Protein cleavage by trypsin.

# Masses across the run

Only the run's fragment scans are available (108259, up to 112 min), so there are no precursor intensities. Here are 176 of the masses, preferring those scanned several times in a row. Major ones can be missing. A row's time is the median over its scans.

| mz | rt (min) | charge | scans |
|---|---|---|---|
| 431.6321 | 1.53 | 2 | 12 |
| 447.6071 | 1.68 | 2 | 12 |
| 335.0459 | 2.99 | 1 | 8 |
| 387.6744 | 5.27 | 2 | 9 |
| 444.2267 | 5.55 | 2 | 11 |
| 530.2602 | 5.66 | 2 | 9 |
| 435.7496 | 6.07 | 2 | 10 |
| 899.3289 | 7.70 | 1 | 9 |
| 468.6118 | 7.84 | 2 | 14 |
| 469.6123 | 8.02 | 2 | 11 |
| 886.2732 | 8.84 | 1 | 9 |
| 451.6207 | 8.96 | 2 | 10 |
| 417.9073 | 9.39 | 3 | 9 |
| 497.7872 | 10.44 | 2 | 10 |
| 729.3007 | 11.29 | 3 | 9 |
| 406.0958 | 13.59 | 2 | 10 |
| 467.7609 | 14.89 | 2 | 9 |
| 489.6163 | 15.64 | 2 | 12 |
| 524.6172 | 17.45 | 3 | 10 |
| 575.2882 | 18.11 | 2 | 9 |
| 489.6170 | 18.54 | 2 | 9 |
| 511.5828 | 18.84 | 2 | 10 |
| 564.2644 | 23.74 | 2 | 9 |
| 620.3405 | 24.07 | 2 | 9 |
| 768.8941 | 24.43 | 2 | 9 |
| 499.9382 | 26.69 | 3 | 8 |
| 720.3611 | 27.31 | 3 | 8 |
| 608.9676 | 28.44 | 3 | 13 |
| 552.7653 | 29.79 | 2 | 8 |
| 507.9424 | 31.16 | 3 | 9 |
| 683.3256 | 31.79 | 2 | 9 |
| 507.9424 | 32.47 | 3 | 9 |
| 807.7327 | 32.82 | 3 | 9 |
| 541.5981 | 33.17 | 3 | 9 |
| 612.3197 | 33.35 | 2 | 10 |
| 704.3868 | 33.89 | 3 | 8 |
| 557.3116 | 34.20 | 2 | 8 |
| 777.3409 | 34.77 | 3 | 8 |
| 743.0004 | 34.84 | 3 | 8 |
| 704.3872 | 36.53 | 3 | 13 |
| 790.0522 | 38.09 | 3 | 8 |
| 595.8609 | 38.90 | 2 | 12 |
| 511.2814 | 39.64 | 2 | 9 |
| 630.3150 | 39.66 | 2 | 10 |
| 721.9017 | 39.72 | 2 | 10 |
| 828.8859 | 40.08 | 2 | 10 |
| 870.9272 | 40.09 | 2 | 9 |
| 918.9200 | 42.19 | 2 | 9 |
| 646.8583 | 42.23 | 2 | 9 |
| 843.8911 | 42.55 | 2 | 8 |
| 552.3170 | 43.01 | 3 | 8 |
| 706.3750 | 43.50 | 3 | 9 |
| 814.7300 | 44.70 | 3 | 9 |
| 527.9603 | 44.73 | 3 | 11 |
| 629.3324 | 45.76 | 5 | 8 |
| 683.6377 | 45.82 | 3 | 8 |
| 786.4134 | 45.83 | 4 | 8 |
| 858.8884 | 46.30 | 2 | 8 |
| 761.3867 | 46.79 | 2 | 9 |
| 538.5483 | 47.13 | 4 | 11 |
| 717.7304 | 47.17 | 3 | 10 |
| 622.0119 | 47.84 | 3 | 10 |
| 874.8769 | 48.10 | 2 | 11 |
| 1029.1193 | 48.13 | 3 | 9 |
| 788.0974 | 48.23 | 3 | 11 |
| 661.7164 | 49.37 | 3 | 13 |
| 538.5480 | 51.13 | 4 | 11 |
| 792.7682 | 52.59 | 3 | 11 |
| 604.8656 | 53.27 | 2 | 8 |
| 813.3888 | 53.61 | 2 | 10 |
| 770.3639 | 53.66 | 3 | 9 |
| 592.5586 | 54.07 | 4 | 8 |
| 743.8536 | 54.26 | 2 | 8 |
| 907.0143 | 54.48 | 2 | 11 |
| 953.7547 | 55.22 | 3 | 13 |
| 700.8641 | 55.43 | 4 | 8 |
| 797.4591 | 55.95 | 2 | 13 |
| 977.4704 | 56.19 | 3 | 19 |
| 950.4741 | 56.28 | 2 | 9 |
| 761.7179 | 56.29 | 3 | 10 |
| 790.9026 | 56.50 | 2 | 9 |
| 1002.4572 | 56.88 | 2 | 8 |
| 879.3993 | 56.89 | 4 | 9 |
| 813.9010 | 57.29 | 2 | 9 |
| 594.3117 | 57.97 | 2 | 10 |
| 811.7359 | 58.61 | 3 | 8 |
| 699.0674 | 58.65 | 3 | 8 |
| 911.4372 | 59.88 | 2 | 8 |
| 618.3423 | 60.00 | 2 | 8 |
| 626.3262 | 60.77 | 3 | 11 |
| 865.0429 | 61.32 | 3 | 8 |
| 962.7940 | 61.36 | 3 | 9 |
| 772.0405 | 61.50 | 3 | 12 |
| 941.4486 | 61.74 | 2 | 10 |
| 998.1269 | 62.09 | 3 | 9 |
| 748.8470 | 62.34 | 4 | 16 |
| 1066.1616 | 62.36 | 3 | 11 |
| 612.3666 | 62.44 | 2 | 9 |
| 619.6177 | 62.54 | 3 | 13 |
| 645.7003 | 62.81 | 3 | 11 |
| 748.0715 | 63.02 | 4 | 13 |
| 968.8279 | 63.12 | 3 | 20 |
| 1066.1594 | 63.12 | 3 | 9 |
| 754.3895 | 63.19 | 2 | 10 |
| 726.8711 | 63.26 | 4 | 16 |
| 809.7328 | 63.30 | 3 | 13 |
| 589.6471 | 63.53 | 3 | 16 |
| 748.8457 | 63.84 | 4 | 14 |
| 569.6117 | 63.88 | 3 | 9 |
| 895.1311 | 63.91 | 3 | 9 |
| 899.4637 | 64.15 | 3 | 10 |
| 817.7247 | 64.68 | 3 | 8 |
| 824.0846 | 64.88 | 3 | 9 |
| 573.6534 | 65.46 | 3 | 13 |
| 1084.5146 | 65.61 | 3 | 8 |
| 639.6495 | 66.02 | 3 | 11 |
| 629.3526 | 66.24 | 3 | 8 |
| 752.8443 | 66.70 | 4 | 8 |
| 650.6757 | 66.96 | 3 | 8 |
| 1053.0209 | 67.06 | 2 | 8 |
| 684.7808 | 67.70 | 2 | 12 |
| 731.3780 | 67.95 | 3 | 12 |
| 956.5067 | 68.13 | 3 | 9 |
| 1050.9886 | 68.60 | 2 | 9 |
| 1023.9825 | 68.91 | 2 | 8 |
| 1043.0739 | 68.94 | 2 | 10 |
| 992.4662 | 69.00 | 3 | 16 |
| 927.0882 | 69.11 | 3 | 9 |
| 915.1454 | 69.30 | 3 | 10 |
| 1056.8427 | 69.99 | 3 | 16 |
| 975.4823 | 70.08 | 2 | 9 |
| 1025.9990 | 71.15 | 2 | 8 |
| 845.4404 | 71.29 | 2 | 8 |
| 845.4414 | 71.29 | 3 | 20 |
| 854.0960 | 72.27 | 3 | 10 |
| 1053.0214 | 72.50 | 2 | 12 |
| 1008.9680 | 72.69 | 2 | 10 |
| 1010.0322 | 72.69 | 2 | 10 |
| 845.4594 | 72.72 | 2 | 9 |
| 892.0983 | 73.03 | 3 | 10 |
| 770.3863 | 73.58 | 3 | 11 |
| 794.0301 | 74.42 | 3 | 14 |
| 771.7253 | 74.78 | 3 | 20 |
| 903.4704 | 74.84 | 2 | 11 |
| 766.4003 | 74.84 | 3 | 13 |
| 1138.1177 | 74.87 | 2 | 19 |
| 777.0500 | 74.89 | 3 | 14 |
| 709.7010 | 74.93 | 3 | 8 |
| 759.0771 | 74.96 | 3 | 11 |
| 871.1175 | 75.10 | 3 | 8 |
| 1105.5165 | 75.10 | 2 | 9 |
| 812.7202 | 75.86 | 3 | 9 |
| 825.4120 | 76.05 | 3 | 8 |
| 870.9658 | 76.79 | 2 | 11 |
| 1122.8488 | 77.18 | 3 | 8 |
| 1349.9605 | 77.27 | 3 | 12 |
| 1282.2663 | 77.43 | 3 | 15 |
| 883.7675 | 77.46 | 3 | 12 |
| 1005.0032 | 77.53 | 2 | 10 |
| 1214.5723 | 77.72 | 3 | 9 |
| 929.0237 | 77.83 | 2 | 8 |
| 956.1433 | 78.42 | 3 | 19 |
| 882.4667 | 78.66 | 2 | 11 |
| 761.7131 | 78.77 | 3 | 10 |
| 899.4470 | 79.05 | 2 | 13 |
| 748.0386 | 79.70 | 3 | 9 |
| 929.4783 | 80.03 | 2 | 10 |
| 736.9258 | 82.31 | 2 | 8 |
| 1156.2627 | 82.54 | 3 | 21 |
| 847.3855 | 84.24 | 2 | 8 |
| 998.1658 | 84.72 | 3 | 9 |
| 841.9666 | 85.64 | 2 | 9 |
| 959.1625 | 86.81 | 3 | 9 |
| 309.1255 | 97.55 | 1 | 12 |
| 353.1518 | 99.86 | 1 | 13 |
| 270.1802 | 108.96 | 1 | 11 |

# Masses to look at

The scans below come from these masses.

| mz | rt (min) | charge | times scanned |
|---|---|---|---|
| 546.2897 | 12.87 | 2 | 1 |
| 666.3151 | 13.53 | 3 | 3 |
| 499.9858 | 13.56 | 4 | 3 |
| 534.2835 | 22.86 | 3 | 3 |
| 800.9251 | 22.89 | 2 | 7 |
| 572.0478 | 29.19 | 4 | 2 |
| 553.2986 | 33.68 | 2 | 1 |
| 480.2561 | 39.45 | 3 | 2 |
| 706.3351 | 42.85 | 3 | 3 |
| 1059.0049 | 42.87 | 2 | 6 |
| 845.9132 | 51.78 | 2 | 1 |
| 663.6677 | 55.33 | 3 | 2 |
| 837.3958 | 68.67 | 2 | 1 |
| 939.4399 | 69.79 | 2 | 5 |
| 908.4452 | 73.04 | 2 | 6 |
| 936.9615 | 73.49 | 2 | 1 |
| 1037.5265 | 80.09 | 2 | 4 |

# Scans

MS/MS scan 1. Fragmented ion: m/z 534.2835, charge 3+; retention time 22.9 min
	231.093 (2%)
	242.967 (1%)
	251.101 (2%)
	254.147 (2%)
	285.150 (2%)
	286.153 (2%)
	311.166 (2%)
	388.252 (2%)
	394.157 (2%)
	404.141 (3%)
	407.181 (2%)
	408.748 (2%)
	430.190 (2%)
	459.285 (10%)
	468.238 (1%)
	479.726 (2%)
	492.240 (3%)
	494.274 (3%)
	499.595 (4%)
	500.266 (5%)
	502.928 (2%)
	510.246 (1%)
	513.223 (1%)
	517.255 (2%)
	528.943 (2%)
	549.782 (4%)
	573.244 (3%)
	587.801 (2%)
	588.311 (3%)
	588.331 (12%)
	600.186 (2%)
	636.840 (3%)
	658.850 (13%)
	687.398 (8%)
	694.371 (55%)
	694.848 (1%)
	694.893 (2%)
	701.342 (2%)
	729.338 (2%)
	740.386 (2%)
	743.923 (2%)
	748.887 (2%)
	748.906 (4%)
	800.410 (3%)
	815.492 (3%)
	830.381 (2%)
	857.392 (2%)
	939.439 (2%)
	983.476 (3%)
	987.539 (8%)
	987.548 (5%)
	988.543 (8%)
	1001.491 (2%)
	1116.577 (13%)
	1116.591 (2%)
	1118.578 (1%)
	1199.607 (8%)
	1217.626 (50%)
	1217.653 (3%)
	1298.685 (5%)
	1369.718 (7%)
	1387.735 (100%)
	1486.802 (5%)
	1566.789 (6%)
Leading candidate: NVAVTEGDKVEAQIK
Certainty: 99%
Fragment matches:
y13: 1387.735
y13^2: 694.371
y11: 1217.626
y12^2: 658.850
y5: 588.331
y4: 459.285
y6: 687.398
y11-18: 1199.607
y13-18: 1369.718
y14: 1486.802
y9: 987.548
y12-18: 1298.685
y10-18^2: 549.782
y9^2: 494.274
y7: 815.492
y5-17^2: 286.153
y10: 1116.591
b3: 285.150
y3: 388.252
internal EGDK: 430.190
b5-17: 468.238

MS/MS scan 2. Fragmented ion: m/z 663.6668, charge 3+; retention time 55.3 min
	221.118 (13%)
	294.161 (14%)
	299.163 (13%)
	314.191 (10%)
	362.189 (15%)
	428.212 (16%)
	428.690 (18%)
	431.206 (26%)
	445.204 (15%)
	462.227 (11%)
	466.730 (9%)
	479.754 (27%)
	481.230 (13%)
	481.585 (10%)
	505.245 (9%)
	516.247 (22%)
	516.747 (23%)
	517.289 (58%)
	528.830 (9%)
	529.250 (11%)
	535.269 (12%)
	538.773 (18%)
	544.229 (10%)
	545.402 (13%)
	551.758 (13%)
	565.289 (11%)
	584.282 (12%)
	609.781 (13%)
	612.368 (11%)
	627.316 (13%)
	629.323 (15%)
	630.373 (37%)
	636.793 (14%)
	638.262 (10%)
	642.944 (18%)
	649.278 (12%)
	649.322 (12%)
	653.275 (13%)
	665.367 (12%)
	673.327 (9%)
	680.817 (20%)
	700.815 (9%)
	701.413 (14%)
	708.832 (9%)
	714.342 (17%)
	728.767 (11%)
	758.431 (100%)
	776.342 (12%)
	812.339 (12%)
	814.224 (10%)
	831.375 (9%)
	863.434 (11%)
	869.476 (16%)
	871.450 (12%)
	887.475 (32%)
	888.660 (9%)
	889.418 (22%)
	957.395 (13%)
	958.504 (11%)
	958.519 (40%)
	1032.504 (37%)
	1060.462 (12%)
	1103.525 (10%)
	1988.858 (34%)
Leading candidate: FLAGHESFAAAEGAIGIAEK
Certainty: 90%
Fragment matches:
y8: 758.431
y5: 517.289
y10: 958.519
y6: 630.373
y9: 887.475
y10^2: 479.754
b10^2 isotope: 516.747
b8: 889.418
b10^2: 516.247
y9-18: 869.476
b8^2: 445.204
y7: 701.413
b11^2: 551.758
y6-18: 612.368
b3-18: 314.191

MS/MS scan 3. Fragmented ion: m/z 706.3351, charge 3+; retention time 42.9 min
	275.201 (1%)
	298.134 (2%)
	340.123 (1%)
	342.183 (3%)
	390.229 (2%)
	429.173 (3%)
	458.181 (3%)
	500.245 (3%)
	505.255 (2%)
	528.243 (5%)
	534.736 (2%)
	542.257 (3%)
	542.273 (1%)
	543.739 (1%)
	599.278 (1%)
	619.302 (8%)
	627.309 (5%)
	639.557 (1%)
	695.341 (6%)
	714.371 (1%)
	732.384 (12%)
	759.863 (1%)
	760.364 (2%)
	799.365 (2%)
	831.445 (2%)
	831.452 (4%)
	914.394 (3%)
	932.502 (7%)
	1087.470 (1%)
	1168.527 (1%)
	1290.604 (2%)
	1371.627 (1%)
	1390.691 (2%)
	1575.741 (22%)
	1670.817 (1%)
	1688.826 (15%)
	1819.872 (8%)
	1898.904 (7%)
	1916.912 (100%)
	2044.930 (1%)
Leading candidate: AEPMLGEVGDDATVINDDKK
Certainty: 99%
Fragment matches:
y18: 1916.912
y15: 1575.741
y16: 1688.826
y6: 732.384
y17: 1819.872
y5: 619.302
y18-18: 1898.904
y8: 932.502
y13^2: 695.341
internal PMLGE: 528.243
internal PMLGEV: 627.309
y7: 831.452
internal PML: 342.183
internal INDD: 458.181
b5: 542.257
b4: 429.173
y3: 390.229
y12: 1290.604
y4: 505.255
b3: 298.134
y14^2 isotope: 760.364
y16-18: 1670.817
y2: 275.201
y14^2: 759.863
y6-18: 714.371
b6: 599.278

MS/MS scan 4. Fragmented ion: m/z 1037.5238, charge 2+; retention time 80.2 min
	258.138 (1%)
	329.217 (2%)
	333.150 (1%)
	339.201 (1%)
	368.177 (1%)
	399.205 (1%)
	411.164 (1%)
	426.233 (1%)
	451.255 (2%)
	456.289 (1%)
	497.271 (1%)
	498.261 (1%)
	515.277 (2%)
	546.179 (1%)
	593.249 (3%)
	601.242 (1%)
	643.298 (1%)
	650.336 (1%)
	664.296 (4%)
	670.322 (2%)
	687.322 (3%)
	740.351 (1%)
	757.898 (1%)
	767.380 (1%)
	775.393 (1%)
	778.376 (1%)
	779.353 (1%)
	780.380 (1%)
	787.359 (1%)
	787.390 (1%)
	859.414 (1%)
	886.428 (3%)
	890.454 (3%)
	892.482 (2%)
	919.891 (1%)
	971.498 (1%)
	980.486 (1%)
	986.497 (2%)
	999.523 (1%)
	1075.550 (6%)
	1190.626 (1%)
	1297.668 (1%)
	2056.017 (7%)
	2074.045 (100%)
Leading candidate: IGSVSTMVRGSPDDALAEIR
Certainty: 60%
Fragment matches:
p: 2074.045
b11: 1075.550
y9: 999.523
b8: 775.393
b5-18: 426.233
b4-18: 339.201
y16^2: 859.414
b10-17: 971.498
y12^2: 650.336

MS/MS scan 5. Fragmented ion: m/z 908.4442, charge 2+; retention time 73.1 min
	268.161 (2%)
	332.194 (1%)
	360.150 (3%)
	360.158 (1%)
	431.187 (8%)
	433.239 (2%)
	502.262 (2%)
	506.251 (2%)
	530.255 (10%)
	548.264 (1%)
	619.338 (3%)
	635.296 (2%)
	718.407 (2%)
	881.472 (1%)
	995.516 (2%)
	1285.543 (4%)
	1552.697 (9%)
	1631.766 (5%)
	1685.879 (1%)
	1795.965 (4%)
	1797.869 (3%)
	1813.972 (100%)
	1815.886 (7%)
Leading candidate: AIFTDSWNYVLNSASK
Certainty: 99%
Fragment matches:
b5-18: 530.255
p: 1815.886
y14: 1631.766
y6: 619.338
y9: 995.516
y7: 718.407
y5: 506.251
b6: 635.296
b4: 433.239
b5: 548.264
y8: 881.472
b3: 332.194
Probable co-eluting peptide: DFPAVPYSGWDFNDGK [z=2] - b3 360.150, b4 431.187, y11 1285.543, y14 1552.697

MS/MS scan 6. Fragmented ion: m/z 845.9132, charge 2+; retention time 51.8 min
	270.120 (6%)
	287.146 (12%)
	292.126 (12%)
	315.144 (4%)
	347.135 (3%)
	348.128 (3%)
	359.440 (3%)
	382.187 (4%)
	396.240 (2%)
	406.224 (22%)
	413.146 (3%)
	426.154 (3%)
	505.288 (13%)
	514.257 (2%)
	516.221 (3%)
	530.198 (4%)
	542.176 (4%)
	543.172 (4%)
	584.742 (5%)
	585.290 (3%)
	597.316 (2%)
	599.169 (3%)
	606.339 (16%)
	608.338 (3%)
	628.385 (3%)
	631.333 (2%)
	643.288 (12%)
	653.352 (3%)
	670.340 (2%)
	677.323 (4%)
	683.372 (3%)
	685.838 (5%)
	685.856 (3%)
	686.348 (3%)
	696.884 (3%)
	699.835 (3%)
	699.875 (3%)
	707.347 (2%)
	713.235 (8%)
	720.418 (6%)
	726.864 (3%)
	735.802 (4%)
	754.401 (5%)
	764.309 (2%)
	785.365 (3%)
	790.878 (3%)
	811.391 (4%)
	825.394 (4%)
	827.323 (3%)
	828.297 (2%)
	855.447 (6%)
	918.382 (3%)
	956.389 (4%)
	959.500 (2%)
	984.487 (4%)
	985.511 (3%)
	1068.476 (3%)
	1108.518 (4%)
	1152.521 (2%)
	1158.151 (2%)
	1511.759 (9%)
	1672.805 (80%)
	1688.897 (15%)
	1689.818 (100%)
Leading candidate: QWDEGDLQLTVASTK
Certainty: 90%
Fragment matches:
y4: 406.224
y6: 606.339
y5: 505.288
a2: 287.146
b6-18: 713.235
b4-17: 542.176
b2: 315.144
b9-17: 1068.476
b7-17: 827.323
b3-17: 413.146
y12^2: 631.333

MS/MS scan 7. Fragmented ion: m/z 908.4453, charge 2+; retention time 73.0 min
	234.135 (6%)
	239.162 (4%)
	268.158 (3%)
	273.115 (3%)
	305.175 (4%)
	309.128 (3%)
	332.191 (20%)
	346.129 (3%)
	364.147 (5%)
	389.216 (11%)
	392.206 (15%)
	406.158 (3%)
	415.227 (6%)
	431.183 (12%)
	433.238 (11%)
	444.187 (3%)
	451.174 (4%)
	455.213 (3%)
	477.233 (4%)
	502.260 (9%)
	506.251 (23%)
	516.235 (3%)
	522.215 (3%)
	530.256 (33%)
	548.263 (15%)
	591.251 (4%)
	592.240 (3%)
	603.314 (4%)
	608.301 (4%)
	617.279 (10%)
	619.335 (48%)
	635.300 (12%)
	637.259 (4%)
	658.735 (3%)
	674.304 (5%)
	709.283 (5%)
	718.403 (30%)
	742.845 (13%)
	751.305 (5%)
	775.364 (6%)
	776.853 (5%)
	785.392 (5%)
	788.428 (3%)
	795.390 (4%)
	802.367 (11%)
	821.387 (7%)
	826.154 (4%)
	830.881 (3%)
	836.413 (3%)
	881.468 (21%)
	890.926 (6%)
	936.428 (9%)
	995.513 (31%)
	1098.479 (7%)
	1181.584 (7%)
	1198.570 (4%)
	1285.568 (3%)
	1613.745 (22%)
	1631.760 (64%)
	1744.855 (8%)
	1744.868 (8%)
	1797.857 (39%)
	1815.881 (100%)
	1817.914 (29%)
Same precursor as scan 5 and at about the same time. Shared peaks include scan 5's b5, b6, y5, y6, y7, y8, y9 and y14.
Leading candidate: AIFTDSWNYVLNSASK
Certainty: 99%
Fragment matches:
p: 1815.881
y14: 1631.760
y6: 619.335
b5-18: 530.256
y9: 995.513
y7: 718.403
y5: 506.251
y14-18: 1613.745
y8: 881.468
b3: 332.191
b5: 548.263
y4: 392.206
y13^2: 742.845
b6: 635.300
b4: 433.238
b6-18: 617.279
y15: 1744.855
b7: 821.387
b9: 1098.479
y10: 1181.584
b4-18: 415.227
internal FTD: 364.147
internal IFTD: 477.233
y3: 305.175
internal NSA: 273.115

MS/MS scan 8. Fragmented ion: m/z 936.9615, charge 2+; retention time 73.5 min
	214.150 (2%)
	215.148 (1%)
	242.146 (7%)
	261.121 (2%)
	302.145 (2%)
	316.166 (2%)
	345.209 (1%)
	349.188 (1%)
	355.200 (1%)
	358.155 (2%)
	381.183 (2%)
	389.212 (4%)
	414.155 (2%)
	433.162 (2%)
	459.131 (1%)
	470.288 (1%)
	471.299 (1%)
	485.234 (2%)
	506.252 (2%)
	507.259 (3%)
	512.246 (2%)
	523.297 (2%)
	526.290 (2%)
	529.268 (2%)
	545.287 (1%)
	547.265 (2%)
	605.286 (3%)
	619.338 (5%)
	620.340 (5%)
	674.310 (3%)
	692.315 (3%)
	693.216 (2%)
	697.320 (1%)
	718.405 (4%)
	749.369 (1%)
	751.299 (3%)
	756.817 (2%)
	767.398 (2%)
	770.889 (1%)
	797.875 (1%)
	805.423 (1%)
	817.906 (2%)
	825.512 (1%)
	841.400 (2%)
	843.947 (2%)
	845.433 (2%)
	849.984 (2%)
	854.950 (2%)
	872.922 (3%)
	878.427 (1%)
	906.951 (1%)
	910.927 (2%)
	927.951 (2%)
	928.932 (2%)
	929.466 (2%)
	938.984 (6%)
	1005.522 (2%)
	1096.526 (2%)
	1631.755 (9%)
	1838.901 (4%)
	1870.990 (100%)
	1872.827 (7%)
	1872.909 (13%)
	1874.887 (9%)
Compared with scan 7, this peptide measures about 57.03 Da heavier. Shared peaks include scan 7's y5, y6, y7 and y14. Moved by the same mass: scan 7's b5 to 605.286.
Leading candidate: (cam)-AIFTDSWNYVLNSASK
Certainty: 90%
Fragment matches:
y14: 1631.755
b2: 242.146
y6: 619.338
y7: 718.405
b3: 389.212
b5: 605.286
b6-18: 674.310
b6: 692.315
y15^2: 872.922
p-18^2: 927.951
a2: 214.150
y5: 506.252

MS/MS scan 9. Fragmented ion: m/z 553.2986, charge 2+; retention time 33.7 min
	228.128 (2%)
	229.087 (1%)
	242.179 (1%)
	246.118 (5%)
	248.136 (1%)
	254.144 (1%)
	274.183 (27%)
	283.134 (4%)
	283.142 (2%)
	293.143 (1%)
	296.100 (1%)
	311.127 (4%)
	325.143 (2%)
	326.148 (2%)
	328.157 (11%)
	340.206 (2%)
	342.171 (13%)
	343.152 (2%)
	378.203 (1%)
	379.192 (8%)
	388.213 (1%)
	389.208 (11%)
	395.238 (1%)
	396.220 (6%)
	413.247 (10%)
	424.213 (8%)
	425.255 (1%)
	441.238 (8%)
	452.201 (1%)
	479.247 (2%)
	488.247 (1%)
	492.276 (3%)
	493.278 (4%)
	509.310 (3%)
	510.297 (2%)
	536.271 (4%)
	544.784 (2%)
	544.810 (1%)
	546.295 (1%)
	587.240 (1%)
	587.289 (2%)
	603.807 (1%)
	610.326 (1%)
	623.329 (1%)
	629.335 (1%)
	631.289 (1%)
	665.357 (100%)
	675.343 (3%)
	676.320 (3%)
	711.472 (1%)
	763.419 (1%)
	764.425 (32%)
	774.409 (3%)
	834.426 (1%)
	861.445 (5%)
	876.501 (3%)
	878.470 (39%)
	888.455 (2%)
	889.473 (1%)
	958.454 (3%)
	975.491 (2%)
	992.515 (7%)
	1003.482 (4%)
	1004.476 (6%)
Leading candidate: LNNVLYDVR
Certainty: 99%
Fragment matches:
y5: 665.357
y7: 878.470
y6: 764.425
y2: 274.183
b3: 342.171
internal NNV: 328.157
y3: 389.208
a4: 413.247
b4-17: 424.213
b4: 441.238
y8: 992.515
y7-17: 861.445
y8-17: 975.491
b2: 228.128
b3-17: 325.143
p-17^2: 544.784
y8-17^2: 488.247

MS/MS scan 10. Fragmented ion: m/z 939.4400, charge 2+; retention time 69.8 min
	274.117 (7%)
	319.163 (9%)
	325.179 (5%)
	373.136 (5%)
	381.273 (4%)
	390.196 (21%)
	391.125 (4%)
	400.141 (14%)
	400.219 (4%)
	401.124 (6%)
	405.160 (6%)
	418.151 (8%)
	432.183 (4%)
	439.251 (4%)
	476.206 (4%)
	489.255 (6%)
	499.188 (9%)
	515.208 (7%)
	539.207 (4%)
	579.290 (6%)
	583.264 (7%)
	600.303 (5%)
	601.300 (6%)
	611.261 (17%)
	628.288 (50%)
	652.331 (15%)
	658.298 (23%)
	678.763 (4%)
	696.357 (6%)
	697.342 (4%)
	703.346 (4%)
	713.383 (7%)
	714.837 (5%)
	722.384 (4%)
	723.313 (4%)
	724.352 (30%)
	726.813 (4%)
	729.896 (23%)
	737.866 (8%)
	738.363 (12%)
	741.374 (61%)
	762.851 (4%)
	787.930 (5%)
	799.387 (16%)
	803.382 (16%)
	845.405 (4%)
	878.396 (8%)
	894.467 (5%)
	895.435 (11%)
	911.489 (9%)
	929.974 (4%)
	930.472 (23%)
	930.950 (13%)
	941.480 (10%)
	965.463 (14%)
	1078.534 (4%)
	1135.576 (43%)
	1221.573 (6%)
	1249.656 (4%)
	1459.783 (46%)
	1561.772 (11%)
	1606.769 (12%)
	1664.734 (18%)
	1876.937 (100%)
Leading candidate: no confident match

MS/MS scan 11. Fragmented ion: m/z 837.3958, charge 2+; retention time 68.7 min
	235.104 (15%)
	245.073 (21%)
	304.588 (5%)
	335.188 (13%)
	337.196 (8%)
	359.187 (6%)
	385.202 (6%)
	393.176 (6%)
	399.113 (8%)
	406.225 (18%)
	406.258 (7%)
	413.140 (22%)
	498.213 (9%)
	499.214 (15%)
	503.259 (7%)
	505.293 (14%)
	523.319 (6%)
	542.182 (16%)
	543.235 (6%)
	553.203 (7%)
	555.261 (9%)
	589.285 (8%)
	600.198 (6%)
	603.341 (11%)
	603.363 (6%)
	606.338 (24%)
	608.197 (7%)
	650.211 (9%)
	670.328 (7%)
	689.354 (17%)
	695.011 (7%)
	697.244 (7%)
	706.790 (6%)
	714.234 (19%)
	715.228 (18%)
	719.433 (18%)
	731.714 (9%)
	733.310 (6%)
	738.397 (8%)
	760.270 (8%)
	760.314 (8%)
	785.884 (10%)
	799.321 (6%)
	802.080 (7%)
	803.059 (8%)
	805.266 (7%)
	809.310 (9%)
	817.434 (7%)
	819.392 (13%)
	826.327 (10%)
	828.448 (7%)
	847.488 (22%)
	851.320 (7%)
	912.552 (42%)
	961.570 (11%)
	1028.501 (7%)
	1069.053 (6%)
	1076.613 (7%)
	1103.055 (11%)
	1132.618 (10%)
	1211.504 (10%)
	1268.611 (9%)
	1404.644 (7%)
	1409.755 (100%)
Relative to scan 6, this peptide measures about 17.03 Da lighter. Shared peaks include that scan's y4, y5 and y6.
Leading candidate: (pyro)-QWDEGDLQLTVASTK
Certainty: 99%
Fragment matches:
y6: 606.338
b3: 413.140
y8: 847.488
b6: 714.234
y4: 406.225
y7: 719.433
b4: 542.182
y5: 505.293
y3: 335.188
y11: 1132.618
b7-18: 809.310
internal TVAS: 359.187

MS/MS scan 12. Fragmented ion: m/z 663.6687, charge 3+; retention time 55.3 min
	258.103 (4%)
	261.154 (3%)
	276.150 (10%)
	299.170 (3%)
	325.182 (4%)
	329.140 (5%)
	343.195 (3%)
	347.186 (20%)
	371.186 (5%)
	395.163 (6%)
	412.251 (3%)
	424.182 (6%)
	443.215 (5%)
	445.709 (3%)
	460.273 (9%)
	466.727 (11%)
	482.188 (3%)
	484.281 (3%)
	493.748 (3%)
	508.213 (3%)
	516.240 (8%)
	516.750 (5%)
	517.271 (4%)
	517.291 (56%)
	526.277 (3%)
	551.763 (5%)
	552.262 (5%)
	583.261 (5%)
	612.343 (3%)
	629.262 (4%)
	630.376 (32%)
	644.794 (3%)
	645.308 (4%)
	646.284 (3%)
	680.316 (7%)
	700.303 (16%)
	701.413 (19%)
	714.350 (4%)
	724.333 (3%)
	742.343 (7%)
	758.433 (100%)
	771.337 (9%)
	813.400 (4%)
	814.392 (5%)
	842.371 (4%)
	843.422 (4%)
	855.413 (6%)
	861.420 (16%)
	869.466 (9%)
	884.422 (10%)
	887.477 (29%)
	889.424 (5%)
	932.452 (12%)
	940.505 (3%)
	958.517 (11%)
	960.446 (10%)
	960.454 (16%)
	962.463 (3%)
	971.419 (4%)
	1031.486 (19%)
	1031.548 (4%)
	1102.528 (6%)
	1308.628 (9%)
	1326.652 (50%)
The same precursor as scan 2 and at about the same time. Recurring here: that scan's b10^2, b11^2, y5, y6, y7, y8, y9 and y10.
Leading candidate: FLAGHESFAAAEGAIGIAEK
Certainty: 99%
Fragment matches:
y8: 758.433
y5: 517.291
y6: 630.376
y9: 887.477
y3: 347.186
y7: 701.413
b10: 1031.486
a8: 861.420
b9: 960.454
a9: 932.452
y10: 958.517
y2: 276.150
y9-18: 869.466
y4: 460.273
b10^2: 516.240
b14^2: 680.316
b7: 742.343
b11: 1102.528
internal AGHE: 395.163
b11^2 isotope: 552.262
internal AAEG: 329.140
internal EGAI: 371.186
b8: 889.424
b11^2: 551.763
a7: 714.350
y10-18: 940.505
b5: 526.277
b13^2: 644.794
b7-18: 724.333
internal GAIG: 299.170
b2: 261.154

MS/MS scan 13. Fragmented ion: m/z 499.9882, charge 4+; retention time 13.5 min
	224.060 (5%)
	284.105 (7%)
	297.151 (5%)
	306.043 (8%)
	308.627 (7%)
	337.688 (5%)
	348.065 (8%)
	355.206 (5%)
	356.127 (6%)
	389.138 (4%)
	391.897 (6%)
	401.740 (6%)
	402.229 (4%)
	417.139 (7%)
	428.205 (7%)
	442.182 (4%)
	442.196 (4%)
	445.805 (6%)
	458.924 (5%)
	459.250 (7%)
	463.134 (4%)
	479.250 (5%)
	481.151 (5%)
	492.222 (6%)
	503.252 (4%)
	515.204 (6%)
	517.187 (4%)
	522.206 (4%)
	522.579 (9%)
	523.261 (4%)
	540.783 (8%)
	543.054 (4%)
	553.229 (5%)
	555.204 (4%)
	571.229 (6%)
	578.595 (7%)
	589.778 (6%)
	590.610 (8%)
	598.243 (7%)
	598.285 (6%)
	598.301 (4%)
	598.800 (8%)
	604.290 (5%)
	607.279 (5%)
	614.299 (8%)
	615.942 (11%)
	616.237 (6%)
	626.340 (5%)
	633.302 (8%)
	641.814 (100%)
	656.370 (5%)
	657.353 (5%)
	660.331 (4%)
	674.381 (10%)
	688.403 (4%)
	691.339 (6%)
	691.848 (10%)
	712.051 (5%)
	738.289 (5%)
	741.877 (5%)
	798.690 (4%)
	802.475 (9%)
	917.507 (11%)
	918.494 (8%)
Leading candidate: VEDGNTVSDYDKEEIKR
Certainty: 99%
Fragment matches:
y10^2: 641.814
y7: 917.507
y5: 674.381
y6: 802.475
y16^3: 633.302
y8^2: 540.783
y7^2: 459.250
b6-18: 598.243
b5: 515.204
y9-17^2: 589.778
y6^2: 401.740
y11^2: 691.339
y5-17: 657.353
internal SDYD: 481.151
y12^2: 741.877
y5-18: 656.370
y9^2: 598.301

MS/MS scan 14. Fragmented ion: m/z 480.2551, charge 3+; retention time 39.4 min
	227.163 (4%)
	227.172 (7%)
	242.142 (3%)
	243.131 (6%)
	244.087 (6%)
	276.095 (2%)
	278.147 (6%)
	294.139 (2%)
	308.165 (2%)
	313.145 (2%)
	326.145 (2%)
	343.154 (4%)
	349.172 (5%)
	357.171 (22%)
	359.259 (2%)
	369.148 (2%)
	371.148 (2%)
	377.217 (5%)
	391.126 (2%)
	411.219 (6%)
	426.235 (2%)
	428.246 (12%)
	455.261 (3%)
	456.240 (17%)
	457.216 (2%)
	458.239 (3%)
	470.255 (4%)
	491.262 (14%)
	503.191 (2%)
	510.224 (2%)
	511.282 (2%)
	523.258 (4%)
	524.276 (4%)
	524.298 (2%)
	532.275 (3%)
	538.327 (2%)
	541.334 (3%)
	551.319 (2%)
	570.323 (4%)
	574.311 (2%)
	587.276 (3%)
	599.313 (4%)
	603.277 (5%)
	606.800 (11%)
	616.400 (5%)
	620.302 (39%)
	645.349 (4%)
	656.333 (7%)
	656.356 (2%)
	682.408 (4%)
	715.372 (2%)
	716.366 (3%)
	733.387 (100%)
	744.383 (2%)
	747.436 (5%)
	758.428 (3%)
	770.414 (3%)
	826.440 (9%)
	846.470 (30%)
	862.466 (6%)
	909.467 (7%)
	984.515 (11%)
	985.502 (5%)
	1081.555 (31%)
Leading candidate: LIMPGTGIGHLSDK
Certainty: 80%
Fragment matches:
y11: 1081.555
y12^2: 606.800
y10: 984.515
y8: 826.440
y9-18: 909.467
b2: 227.172
y6: 656.333
y3: 349.172
y5: 599.313
y11-18^2: 532.275
b4: 455.261
internal PGTGI: 426.235

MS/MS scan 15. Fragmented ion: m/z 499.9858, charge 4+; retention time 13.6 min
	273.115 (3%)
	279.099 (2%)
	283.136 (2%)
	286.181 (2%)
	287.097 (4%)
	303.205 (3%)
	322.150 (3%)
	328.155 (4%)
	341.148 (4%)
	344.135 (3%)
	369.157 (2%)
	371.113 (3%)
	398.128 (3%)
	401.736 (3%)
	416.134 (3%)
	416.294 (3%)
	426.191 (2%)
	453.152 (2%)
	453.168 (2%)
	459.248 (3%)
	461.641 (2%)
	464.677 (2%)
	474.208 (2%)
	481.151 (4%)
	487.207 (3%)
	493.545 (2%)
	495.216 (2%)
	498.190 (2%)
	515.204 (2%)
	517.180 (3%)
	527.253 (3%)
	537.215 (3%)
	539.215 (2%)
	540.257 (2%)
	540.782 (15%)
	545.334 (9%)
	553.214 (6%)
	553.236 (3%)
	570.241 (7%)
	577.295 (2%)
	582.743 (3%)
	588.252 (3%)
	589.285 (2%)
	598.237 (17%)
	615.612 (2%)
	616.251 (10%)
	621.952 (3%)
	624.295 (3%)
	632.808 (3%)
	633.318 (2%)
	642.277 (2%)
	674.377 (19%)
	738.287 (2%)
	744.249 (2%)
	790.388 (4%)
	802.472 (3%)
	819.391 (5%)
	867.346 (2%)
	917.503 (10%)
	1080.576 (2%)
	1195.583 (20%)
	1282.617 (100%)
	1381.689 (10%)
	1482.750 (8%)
Same precursor as scan 13 and at about the same time. Recurring here: that scan's b5, y5, y6, y6^2, y7, y7^2 and y8^2.
Leading candidate: VEDGNTVSDYDKEEIKR
Certainty: 99%
Fragment matches:
y10: 1282.617
y9: 1195.583
y5: 674.377
b6-18: 598.237
y8^2: 540.782
y7: 917.503
y11: 1381.689
b6: 616.251
y4: 545.334
internal DGN: 287.097
internal SDYD: 481.151
y7^2: 459.248
y6: 802.472
internal EDGN: 416.134
a5: 487.207
a6: 588.252
y10-18^2: 632.808
internal GNT: 273.115
y3: 416.294
y6^2: 401.736
b5: 515.204
y9-18^2: 589.285
y2-17: 286.181

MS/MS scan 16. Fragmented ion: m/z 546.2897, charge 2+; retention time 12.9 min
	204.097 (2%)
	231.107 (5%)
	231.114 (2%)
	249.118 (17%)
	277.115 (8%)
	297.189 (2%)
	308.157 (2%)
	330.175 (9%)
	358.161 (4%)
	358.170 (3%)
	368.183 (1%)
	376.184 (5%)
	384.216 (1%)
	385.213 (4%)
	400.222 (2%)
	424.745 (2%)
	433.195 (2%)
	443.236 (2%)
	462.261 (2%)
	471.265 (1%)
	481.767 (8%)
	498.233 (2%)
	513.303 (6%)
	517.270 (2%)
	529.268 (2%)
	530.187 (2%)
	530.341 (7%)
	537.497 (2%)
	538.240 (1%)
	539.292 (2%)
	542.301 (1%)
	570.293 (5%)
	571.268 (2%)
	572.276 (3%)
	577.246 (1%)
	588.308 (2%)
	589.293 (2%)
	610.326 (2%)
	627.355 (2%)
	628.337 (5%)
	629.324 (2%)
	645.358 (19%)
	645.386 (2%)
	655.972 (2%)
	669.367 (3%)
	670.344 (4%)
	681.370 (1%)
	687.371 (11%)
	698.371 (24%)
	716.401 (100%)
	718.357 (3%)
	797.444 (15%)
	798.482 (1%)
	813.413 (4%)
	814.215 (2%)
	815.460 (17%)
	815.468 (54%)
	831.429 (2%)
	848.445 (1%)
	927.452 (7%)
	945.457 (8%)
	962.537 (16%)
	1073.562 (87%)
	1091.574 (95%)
Leading candidate: EFVADRLNK
Certainty: 99%
Fragment matches:
y6: 716.401
p: 1091.574
y7: 815.468
y5: 645.358
a2: 249.118
y8: 962.537
y7-18: 797.444
y8^2: 481.767
b2: 277.115
b8: 945.457
b8-18: 927.452
y4: 530.341
y4-17: 513.303
b3: 376.184
y5-17: 628.337
internal DRL: 385.213
b7-18: 813.413
b6: 718.357
b3-18: 358.170
y5-18: 627.355
b7: 831.429

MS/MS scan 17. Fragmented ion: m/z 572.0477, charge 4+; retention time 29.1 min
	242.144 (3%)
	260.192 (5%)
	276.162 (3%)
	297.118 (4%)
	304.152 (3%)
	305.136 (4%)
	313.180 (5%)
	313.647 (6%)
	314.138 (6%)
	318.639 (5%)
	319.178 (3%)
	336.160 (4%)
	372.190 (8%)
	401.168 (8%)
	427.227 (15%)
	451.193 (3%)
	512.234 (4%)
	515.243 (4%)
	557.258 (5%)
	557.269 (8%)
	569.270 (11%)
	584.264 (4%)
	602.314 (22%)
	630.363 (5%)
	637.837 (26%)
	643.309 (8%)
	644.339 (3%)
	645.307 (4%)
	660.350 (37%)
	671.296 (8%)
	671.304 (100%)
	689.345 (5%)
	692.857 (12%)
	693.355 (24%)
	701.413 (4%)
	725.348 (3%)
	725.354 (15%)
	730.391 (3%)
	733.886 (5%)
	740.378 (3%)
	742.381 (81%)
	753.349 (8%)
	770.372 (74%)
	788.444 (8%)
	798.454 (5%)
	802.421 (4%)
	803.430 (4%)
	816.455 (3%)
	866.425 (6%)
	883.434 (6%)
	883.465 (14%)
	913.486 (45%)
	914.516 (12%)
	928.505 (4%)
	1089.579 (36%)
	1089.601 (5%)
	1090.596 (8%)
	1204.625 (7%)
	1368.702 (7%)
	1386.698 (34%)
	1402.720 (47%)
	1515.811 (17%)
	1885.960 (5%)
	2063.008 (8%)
Leading candidate: VDREGNVIQANPGFKPSSEIK
Certainty: 99%
Fragment matches:
b6: 671.304
a7: 742.381
b7: 770.372
y13: 1402.720
y6: 660.350
y12^2: 637.837
y13-17^2: 693.355
y11^2: 602.314
y14: 1515.811
internal IQAN: 427.227
b8: 883.465
y13-18^2: 692.857
b7-17: 753.349
a6: 643.309
y7: 788.444
b5: 557.269
b8-17: 866.425
y10: 1089.601
y2: 260.192
b6^2: 336.160
b14-18^2: 740.378

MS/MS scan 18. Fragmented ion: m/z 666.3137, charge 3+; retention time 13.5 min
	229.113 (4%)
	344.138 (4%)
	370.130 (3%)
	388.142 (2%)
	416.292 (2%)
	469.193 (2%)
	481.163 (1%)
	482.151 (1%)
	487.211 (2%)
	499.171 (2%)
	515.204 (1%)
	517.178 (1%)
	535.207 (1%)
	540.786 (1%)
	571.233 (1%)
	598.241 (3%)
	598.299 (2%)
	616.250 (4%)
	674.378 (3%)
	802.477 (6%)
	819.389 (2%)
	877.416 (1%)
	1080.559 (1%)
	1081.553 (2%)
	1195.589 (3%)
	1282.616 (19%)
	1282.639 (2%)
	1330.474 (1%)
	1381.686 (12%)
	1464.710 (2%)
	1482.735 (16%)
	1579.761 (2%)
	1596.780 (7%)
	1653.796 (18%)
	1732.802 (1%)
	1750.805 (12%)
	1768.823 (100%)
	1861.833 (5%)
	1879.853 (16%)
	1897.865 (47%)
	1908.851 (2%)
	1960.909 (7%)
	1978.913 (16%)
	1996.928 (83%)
Same neutral mass as scan 13, at another charge and at about the same time. Shared peaks include scan 13's b5, y5, y6, y8^2 and y9^2.
Leading candidate: VEDGNTVSDYDKEEIKR
Certainty: 99%
Fragment matches:
y15: 1768.823
p: 1996.928
y16: 1897.865
y10: 1282.616
y14: 1653.796
y16-18: 1879.853
y12: 1482.735
y11: 1381.686
y15-18: 1750.805
y13: 1596.780
y6: 802.477
b6: 616.250
b3: 344.138
b2: 229.113
y5: 674.378
b6-18: 598.241
y9: 1195.589
y13-17: 1579.761
y3: 416.292
a5: 487.211
y9^2: 598.299
y12-18: 1464.710
internal DGNT: 388.142
b5: 515.204
y8^2: 540.786
y8: 1080.559

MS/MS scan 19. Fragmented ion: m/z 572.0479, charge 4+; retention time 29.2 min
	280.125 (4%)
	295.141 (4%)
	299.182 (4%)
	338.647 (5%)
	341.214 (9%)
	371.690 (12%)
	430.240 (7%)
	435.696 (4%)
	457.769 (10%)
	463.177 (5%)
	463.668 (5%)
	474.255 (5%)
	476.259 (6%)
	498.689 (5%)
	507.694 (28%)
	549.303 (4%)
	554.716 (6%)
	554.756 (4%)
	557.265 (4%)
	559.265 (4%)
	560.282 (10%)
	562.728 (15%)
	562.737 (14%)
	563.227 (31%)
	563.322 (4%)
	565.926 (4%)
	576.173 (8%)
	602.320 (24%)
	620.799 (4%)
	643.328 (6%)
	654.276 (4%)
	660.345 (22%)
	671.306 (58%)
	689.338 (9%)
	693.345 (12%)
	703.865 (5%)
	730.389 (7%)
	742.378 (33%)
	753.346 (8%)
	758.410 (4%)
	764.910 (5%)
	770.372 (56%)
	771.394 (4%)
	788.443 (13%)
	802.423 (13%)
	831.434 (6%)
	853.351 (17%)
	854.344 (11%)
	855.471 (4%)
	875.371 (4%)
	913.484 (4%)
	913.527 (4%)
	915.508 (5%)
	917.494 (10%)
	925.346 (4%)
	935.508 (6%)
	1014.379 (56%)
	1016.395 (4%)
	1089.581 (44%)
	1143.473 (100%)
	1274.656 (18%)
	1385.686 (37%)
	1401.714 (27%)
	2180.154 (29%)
The same precursor as scan 17 and at about the same time. Shared peaks include scan 17's b5, b6, b7, y6, y7, y10 and y11^2.
Leading candidate: VDREGNVIQANPGFKPSSEIK
Certainty: 90%
Fragment matches:
b6: 671.306
b7: 770.372
y10: 1089.581
y13-17: 1385.686
a7: 742.378
y11^2: 602.320
y6: 660.345
y12: 1274.656
y7: 788.443
y13-17^2: 693.345
y8-18: 917.494
internal VIQ: 341.214
b7-17: 753.346
internal PGFK: 430.240
y4: 476.259
y6-17: 643.328
y8: 935.508
y14^2: 758.410
b5: 557.265
b6-17: 654.276

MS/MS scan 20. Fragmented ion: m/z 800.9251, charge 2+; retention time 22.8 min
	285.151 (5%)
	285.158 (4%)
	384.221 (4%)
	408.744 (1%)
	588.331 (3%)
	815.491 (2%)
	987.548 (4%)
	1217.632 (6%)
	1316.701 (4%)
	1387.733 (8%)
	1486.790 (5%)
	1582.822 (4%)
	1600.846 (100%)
The same neutral mass as scan 1, in a different charge state and at about the same time. The peaks in common include that scan's b3, y5, y7, y9, y11, y13 and y14.
Leading candidate: NVAVTEGDKVEAQIK
Certainty: 99%
Fragment matches:
p: 1600.846
y13: 1387.733
y11: 1217.632
y14: 1486.790
y9: 987.548
b4: 384.221
b3: 285.158
y12: 1316.701
y5: 588.331
y7: 815.491

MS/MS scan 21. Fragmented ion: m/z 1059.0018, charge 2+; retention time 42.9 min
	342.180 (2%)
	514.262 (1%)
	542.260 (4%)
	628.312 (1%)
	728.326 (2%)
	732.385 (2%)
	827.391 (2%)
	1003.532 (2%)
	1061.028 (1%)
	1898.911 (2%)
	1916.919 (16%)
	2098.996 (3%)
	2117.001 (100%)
The same neutral mass as scan 3, in a different charge state and at about the same time. The peaks in common include scan 3's b5, y6 and y18.
Leading candidate: AEPMLGEVGDDATVINDDKK
Certainty: 90%
Fragment matches:
p: 2117.001
y18: 1916.919
b5: 542.260
b7: 728.326
b8: 827.391
y6: 732.385
y9: 1003.532
y18-18: 1898.911
internal PML: 342.180

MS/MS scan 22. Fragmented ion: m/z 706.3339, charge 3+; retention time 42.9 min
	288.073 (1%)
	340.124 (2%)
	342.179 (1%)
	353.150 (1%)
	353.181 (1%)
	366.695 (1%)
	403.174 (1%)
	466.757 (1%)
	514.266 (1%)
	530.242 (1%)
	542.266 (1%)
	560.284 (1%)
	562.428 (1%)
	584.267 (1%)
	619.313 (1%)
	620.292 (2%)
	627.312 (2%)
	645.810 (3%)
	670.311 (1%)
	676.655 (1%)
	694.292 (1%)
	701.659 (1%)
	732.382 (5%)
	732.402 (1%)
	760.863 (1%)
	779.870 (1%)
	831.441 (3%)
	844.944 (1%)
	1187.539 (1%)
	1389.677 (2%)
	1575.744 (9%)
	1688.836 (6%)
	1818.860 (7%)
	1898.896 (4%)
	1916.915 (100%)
The same precursor as scan 3 and at about the same time. Shared peaks include that scan's b5, y5, y6, y7, y15, y16 and y18.
Leading candidate: AEPMLGEVGDDATVINDDKK
Certainty: 90%
Fragment matches:
y18: 1916.915
y15: 1575.744
y16: 1688.836
y6: 732.382
y18-18: 1898.896
y12^2: 645.810
y7: 831.441
y13: 1389.677
internal PMLGEV: 627.312
y6^2: 366.695
a5: 514.266
b5: 542.266
y8^2: 466.757
y15-17^2: 779.870
y5: 619.313

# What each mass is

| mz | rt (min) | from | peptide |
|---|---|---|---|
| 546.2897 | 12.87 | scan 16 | EFVADRLNK |
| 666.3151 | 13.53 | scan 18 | VEDGNTVSDYDKEEIKR |
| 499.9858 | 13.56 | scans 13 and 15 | VEDGNTVSDYDKEEIKR |
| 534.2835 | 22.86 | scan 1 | NVAVTEGDKVEAQIK |
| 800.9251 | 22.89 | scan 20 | NVAVTEGDKVEAQIK |
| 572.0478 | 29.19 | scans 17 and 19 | VDREGNVIQANPGFKPSSEIK |
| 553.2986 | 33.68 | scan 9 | LNNVLYDVR |
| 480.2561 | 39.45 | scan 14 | LIMPGTGIGHLSDK (uncertain) |
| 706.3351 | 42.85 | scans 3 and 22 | AEPMLGEVGDDATVINDDKK |
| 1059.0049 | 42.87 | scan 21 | AEPMLGEVGDDATVINDDKK |
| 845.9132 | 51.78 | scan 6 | QWDEGDLQLTVASTK |
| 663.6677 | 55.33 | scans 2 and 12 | FLAGHESFAAAEGAIGIAEK |
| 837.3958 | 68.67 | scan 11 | (pyro)-QWDEGDLQLTVASTK |
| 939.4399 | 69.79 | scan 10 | unassigned |
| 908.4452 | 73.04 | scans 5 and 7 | AIFTDSWNYVLNSASK |
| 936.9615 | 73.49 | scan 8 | (cam)-AIFTDSWNYVLNSASK |
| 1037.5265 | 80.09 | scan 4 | IGSVSTMVRGSPDDALAEIR (uncertain) |